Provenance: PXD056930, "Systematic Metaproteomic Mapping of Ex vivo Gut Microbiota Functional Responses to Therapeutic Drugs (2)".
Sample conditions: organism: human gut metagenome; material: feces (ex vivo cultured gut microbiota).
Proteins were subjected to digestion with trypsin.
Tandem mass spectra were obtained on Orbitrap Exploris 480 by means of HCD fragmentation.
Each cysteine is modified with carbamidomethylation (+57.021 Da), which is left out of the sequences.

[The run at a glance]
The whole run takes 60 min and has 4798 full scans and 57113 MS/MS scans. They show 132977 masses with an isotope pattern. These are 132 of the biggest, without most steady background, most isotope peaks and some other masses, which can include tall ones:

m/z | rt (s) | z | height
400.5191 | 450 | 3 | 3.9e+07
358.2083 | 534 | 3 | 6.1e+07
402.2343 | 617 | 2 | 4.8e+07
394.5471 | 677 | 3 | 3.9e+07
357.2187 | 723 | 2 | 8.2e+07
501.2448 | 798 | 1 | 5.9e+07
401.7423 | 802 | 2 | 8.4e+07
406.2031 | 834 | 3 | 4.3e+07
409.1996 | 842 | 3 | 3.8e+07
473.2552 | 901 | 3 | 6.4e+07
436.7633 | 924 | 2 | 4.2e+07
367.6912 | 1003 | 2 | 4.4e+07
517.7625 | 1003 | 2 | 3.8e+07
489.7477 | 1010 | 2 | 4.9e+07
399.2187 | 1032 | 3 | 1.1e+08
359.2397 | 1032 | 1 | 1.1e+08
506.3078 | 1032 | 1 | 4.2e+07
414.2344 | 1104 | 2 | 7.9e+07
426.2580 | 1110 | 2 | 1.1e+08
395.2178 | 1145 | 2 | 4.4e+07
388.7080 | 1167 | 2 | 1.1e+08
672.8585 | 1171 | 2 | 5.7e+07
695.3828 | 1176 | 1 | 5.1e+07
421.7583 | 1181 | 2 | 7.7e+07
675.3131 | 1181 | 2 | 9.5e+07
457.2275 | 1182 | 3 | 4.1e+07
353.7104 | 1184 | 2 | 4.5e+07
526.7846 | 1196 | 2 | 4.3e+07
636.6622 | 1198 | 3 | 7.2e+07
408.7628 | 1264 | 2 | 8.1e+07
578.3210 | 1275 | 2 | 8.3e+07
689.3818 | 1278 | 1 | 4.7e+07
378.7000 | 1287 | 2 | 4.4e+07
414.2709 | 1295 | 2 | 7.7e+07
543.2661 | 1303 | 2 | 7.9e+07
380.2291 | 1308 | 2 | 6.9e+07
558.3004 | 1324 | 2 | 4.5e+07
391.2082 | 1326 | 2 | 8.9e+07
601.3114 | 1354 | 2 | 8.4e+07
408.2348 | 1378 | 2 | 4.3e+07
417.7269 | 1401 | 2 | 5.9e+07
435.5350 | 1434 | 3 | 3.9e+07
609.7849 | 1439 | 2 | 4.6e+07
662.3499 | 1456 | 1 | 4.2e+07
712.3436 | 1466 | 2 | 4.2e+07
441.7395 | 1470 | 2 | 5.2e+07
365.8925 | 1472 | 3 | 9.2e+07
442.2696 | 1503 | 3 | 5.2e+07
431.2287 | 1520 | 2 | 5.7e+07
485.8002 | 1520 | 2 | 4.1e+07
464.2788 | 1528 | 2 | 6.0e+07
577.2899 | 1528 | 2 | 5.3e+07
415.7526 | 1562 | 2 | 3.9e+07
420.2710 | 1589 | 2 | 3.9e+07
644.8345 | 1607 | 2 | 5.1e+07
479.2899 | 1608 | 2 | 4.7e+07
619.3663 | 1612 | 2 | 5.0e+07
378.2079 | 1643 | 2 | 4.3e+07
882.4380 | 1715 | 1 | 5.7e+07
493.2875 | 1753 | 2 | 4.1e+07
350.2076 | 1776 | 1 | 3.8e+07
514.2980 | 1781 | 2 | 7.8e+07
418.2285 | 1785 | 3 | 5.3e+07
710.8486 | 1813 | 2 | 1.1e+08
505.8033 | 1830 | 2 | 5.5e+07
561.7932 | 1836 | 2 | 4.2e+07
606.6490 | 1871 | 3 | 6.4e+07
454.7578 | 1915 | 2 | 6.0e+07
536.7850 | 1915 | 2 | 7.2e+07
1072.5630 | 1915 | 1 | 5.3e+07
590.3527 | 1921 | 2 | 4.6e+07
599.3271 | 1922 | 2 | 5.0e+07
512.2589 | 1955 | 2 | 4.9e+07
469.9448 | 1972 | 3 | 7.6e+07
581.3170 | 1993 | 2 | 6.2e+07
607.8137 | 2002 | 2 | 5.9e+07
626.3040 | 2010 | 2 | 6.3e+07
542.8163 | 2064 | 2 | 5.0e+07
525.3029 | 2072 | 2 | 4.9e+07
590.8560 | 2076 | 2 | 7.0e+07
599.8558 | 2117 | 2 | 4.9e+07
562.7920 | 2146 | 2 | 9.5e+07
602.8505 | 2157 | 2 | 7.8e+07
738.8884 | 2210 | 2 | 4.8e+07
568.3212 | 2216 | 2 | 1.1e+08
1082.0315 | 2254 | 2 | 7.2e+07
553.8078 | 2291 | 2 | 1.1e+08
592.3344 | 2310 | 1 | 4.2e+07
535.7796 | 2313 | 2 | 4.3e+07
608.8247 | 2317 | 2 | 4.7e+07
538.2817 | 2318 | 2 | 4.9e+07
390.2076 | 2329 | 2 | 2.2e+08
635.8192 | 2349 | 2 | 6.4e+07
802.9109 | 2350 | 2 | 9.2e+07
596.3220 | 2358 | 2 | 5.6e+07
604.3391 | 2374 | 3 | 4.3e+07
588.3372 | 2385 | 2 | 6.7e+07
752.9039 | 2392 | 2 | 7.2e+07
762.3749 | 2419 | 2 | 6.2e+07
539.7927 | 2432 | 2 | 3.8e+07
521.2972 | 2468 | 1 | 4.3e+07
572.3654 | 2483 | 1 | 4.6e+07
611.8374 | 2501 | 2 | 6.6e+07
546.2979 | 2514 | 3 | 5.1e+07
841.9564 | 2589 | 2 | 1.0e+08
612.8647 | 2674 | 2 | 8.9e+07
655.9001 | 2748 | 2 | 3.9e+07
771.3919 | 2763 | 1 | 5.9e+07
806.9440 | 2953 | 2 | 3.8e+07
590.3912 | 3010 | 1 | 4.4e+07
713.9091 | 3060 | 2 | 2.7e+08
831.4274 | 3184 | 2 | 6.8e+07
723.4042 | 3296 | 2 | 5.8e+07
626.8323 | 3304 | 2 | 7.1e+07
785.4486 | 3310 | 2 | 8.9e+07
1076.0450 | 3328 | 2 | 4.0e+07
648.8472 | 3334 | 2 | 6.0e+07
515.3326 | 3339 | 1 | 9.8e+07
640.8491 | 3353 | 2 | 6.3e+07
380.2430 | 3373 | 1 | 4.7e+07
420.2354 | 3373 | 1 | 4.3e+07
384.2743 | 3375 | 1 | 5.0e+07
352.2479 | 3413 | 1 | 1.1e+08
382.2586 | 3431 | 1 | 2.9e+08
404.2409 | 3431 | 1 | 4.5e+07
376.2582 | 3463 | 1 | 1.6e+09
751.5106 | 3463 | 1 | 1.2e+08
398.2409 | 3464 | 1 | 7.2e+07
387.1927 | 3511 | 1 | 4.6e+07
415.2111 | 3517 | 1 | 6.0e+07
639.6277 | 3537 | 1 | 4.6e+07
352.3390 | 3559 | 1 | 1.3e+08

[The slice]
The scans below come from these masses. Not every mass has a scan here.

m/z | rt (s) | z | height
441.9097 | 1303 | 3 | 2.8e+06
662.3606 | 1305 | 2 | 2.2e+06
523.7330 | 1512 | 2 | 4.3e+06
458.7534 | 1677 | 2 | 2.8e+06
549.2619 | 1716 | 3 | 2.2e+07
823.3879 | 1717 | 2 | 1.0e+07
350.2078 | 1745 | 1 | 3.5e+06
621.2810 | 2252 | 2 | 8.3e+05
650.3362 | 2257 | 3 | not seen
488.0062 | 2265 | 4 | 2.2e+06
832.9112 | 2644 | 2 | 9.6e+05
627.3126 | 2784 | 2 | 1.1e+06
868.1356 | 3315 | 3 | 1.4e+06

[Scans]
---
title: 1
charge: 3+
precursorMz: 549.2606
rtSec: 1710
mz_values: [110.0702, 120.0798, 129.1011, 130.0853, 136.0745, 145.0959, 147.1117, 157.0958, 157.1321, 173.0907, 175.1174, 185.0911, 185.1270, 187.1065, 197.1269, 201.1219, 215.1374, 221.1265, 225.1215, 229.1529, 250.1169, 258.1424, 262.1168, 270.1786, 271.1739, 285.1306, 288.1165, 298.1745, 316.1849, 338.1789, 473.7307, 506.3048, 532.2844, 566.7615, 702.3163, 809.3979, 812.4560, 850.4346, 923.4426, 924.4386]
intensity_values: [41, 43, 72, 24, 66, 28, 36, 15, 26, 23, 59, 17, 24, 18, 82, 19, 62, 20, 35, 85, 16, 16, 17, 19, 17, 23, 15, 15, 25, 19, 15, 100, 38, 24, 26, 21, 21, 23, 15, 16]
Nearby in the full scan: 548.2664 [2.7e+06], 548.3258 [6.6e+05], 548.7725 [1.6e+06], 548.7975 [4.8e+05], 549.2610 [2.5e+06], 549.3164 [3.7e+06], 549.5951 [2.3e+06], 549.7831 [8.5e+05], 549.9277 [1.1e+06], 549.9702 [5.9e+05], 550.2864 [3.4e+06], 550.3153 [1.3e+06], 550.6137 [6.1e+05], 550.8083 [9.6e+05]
Candidates, best first:
#1 ELGDVADHYEELQK (confidence 0.90)
Ion assignments: 129.1011 y1-H2O; 136.0745 Y immonium; 215.1374 a2; 110.0702 H immonium; 147.1117 y1; 225.1215 b2-H2O; 702.3163 y12++; 130.0853 y1-NH3; 566.7615 y9++; 809.3979 y6; 258.1424 y2-NH3; 473.7307 y7++

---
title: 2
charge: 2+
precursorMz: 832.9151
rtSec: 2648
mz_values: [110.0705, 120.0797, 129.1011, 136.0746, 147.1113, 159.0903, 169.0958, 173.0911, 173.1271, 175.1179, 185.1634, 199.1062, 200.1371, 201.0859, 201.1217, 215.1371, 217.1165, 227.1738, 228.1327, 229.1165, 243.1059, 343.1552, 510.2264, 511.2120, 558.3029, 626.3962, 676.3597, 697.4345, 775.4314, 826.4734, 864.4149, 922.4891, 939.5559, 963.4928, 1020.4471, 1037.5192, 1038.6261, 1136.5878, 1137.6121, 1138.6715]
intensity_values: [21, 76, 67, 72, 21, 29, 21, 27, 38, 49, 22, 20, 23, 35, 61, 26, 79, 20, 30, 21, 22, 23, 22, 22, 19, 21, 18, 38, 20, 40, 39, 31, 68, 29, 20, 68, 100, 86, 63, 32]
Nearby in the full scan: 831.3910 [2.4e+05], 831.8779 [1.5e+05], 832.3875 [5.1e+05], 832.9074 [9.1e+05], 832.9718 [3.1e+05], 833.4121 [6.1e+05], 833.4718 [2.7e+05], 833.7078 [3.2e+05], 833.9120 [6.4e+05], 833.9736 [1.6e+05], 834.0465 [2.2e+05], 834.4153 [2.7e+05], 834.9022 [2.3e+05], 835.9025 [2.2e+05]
Candidates, best first:
#1 AEGDGVVDFVDATTIR (confidence 0.90)
Ion assignments: 1136.5878 y10; 120.0797 F immonium; 1037.5192 y9; 175.1179 y1; 201.0859 b2; 922.4891 y8; 173.0911 a2; 511.2120 b6-H2O; 775.4314 y7; 676.3597 y6

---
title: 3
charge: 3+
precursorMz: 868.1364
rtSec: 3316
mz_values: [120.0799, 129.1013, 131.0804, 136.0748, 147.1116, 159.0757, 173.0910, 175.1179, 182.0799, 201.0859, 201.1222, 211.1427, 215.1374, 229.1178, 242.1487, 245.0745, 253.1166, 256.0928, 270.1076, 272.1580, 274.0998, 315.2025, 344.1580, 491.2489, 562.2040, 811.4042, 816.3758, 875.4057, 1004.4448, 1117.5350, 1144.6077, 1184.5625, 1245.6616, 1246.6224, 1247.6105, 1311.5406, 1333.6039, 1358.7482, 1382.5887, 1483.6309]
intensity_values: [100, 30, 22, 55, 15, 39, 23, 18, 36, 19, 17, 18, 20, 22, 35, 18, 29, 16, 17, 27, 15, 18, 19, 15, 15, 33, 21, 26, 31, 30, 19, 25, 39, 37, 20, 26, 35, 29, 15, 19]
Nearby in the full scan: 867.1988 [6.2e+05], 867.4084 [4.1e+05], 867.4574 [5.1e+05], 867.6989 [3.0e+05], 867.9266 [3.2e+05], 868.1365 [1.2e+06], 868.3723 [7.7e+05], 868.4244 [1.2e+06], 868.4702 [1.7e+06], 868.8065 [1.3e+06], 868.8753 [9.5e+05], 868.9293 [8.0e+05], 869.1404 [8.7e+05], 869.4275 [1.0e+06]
Candidates, best first:
#1 SALQNAASIAAM[Oxidation]VLTTESVVADKPAK (confidence 0.90)
Ion assignments: 159.0757 b2; 1245.6616 y12; 129.1013 y1-H2O; 1358.7482 y13; 272.1580 b3; 131.0804 a2; 1144.6077 y11; 315.2025 y3; 201.1222 y2-NH3; 147.1116 y1

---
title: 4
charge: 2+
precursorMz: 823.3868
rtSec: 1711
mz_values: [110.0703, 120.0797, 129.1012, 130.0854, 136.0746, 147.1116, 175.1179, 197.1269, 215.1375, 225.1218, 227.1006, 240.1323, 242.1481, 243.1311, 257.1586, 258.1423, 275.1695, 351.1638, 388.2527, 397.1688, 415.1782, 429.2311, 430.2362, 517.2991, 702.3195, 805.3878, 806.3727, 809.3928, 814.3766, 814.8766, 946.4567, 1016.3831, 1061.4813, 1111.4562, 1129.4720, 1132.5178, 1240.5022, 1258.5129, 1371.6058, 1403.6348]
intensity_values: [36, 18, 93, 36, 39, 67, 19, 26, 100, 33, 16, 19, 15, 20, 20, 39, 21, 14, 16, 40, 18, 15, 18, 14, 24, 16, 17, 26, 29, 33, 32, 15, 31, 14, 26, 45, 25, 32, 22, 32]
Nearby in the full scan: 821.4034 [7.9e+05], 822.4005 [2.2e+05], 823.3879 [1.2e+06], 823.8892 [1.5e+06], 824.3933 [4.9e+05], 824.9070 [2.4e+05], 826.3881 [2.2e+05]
Same neutral mass as scan 1, at another charge and at about the same time. The peaks in common include that scan's y1, y6 and y12++.
Candidates, best first:
#1 ELGDVADHYEELQK (confidence 0.99)
Ion assignments: 215.1375 a2; 129.1012 y1-H2O; 147.1116 y1; 1132.5178 y9; 397.1688 b4-H2O; 258.1423 y2-NH3; 136.0746 Y immonium; 110.0703 H immonium; 130.0854 y1-NH3; 225.1218 b2-H2O; 814.8766 prec-NH3++; 946.4567 y7; 1258.5129 b11; 1403.6348 y12; 1061.4813 y8; 814.3766 prec-H2O++; 1129.4720 b10; 809.3928 y6; 1240.5022 b11-H2O; 702.3195 y12++; 1371.6058 b12; 275.1695 y2; 257.1586 y2-H2O; 243.1311 b2; 415.1782 b4; 388.2527 y3; 242.1481 internal LQ; 517.2991 y4; 1111.4562 b10-H2O

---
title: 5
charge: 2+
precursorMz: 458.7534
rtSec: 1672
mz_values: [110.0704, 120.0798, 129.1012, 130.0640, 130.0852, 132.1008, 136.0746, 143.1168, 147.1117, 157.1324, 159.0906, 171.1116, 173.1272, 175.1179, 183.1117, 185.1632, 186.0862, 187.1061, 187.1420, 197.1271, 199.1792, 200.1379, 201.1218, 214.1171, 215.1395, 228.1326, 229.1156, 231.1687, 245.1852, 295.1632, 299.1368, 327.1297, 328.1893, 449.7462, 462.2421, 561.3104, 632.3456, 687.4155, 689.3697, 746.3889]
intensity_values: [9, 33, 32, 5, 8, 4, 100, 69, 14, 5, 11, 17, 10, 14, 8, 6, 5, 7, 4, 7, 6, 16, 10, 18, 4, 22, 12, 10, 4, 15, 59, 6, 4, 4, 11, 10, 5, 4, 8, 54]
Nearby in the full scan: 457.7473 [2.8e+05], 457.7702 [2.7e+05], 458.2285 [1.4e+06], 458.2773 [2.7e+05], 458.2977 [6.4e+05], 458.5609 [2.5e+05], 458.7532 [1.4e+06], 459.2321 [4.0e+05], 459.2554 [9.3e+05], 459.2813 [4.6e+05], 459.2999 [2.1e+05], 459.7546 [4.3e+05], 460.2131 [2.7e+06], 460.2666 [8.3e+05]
Candidates, best first:
#1 GLGGAVWTR (confidence 0.99)
Ion assignments: 143.1168 a2; 746.3889 y7; 228.1326 b3; 171.1116 b2; 200.1379 a3; 175.1179 y1; 462.2421 y3; 159.0906 W immonium; 561.3104 y4; 689.3697 y6; 186.0862 internal GGA; 632.3456 y5; 449.7462 prec-H2O++

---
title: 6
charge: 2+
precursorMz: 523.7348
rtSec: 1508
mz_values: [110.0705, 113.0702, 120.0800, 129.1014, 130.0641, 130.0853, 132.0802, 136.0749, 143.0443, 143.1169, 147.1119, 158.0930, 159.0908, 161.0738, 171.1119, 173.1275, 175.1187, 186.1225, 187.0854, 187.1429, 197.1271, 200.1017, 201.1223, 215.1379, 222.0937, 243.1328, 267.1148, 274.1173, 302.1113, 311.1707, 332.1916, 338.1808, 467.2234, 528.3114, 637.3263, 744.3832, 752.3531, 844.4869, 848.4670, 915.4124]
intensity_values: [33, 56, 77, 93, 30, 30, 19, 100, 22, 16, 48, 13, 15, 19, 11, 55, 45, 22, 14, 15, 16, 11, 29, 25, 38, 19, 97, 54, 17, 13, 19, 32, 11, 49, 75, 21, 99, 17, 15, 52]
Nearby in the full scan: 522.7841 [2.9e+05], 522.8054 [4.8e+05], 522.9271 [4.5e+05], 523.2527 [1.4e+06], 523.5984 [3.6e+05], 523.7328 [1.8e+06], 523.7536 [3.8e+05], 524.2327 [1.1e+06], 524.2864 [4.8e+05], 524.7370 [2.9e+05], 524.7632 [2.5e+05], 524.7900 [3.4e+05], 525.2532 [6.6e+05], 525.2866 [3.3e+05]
Candidates, best first:
#1 MYDGIEYR (confidence 0.85)
#2 other (confidence 0.15)
Ion assignments: 136.0749 Y immonium; 752.3531 y6; 267.1148 a2; 637.3263 y5; 915.4124 y7; 175.1187 y1; 338.1808 y2; 158.0930 y1-NH3; 467.2234 y3

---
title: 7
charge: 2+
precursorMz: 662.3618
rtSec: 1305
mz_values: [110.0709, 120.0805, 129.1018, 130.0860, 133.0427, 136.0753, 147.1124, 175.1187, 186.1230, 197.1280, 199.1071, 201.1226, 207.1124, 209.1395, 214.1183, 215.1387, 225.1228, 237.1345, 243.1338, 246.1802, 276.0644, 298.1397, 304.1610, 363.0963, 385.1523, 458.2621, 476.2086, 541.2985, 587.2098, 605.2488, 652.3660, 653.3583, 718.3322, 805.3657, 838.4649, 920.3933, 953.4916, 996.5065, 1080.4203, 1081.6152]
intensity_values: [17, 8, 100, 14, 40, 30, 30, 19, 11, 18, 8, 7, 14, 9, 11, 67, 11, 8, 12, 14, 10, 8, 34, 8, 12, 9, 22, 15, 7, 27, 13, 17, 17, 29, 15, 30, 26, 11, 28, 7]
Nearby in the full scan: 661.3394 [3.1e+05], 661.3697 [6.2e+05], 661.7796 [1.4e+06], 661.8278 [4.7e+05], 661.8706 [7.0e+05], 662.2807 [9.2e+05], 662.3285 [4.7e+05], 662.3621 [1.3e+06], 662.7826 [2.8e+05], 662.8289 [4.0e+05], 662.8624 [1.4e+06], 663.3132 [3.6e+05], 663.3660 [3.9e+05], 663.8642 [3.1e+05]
Candidates, best first:
#1 EIKDSVSYGVVK (confidence 0.99)
Ion assignments: 129.1018 y1-H2O; 215.1387 a2; 147.1124 y1; 136.0753 Y immonium; 953.4916 y9; 653.3583 prec-H2O++; 541.2985 y10++; 838.4649 y8; 130.0860 y1-NH3; 246.1802 y2; 652.3660 y6; 243.1338 b2; 225.1228 b2-H2O

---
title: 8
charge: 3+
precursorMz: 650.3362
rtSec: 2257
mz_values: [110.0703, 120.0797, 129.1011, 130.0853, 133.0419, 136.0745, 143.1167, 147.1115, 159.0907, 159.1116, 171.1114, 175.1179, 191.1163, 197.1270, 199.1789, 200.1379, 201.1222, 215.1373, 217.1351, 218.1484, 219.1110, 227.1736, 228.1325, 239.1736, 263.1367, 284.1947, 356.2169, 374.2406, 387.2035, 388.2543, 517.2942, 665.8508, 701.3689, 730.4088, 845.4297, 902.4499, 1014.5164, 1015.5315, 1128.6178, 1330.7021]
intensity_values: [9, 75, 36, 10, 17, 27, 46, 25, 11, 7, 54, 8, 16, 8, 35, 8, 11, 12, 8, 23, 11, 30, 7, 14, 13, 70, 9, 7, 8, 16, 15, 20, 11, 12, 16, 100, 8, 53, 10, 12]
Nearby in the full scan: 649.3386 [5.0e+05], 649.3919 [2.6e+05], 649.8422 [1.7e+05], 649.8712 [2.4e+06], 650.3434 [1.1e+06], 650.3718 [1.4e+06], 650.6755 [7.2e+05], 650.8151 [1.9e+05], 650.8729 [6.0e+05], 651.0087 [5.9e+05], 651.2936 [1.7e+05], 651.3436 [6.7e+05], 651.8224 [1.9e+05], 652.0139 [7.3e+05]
Candidates, best first:
#1 FADTLAPEMDKLKAEAAK (confidence 0.90)
Ion assignments: 120.0797 F immonium; 129.1011 y1-H2O; 147.1115 y1; 218.1484 y2; 665.8508 y12++; 191.1163 a2; 1330.7021 y12; 219.1110 b2; 701.3689 y13++; 201.1222 y2-NH3; 130.0853 y1-NH3; 200.1379 y2-H2O

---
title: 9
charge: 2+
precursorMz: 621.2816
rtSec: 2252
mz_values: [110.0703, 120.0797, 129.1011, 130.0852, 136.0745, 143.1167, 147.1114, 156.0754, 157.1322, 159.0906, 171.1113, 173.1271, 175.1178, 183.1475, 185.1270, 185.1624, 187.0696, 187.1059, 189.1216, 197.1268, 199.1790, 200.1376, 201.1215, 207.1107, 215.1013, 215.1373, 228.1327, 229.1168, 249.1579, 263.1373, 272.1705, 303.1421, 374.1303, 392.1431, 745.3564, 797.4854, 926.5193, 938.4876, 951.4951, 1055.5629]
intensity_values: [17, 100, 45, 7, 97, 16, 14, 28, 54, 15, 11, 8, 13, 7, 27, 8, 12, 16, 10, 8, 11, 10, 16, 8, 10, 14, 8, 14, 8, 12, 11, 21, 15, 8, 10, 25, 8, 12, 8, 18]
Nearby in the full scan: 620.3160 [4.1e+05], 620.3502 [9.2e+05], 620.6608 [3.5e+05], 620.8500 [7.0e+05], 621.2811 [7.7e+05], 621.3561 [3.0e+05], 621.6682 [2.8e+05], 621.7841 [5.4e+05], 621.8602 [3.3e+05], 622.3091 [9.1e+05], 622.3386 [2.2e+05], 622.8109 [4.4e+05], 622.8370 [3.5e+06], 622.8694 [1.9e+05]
Candidates, best first:
#1 EGFYNNTIFH (confidence 0.50)
#2 other (confidence 0.50)
Ion assignments: 120.0797 F immonium; 136.0745 Y immonium; 156.0754 y1; 303.1421 y2; 110.0703 H immonium; 187.0696 b2; 745.3564 y6

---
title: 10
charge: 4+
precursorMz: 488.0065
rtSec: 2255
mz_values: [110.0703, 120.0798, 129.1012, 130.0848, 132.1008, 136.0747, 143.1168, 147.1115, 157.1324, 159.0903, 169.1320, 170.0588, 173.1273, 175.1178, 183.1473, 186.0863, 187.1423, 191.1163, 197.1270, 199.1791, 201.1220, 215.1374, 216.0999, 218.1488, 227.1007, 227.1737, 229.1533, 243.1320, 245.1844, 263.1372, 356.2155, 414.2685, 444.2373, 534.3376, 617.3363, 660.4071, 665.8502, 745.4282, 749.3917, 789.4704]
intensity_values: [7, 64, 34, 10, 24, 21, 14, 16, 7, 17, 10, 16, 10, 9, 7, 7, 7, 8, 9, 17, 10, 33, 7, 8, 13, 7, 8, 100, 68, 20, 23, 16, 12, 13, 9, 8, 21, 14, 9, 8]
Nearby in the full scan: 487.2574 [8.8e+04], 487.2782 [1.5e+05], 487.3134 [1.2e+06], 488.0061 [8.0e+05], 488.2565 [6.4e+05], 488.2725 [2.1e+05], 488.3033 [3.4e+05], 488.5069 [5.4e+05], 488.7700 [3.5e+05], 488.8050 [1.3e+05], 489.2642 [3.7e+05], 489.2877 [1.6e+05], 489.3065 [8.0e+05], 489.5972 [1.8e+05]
Same neutral mass as scan 8, at another charge and at about the same time. Recurring here: scan 8's y1, y2 and y12++.
Candidates, best first:
#1 FADTLAPEMDKLKAEAAK (confidence 0.60)
#2 other (confidence 0.40)
Ion assignments: 120.0798 F immonium; 129.1012 y1-H2O; 665.8502 y12++; 147.1115 y1; 444.2373 y12+++; 201.1220 y2-NH3; 130.0848 y1-NH3; 617.3363 y11++; 749.3917 y14-NH3++; 191.1163 a2; 218.1488 y2

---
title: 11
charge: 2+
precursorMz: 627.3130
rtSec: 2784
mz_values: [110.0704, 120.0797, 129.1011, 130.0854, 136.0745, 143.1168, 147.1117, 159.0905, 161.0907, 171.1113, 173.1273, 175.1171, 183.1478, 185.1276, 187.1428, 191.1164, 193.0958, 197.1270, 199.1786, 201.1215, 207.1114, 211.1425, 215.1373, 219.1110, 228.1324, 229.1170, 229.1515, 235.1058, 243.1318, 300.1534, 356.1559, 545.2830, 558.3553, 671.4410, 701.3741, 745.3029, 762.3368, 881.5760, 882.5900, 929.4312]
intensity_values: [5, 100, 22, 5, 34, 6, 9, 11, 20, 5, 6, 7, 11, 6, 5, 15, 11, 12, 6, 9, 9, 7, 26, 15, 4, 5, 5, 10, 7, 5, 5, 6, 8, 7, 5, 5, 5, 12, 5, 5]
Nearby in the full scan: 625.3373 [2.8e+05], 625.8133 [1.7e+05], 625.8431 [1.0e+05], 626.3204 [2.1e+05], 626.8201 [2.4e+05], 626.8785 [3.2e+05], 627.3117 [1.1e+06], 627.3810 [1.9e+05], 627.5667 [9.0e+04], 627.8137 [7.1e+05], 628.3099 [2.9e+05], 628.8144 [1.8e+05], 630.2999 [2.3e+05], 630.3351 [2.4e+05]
Candidates, best first:
#1 AYNNLGELAFAA (confidence 0.45)
#2 other (confidence 0.55)
Ion assignments: 120.0797 F immonium; 136.0745 Y immonium; 215.1373 internal EL-CO; 161.0907 y2; 219.1110 internal AF; 191.1164 internal AF-CO; 235.1058 b2; 207.1114 a2; 243.1318 internal EL; 143.1168 internal LG-CO; 185.1276 internal LA; 300.1534 internal LGE; 745.3029 b7-NH3; 171.1113 internal LG; 762.3368 b7; 929.4312 b9-NH3; 228.1324 internal NL

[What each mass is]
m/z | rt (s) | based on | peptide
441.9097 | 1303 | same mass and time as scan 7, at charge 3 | EIKDSVSYGVVK
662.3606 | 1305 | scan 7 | EIKDSVSYGVVK
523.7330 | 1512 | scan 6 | MYDGIEYR
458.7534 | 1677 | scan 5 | GLGGAVWTR
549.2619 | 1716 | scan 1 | ELGDVADHYEELQK
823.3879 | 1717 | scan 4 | ELGDVADHYEELQK
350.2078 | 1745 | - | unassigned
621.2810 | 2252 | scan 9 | EGFYNNTIFH (uncertain)
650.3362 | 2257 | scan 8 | FADTLAPEMDKLKAEAAK
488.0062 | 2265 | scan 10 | FADTLAPEMDKLKAEAAK (uncertain)
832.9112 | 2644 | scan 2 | AEGDGVVDFVDATTIR
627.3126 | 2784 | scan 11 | AYNNLGELAFAA (only a guess)
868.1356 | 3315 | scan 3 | SALQNAASIAAM[Oxidation]VLTTESVVADKPAK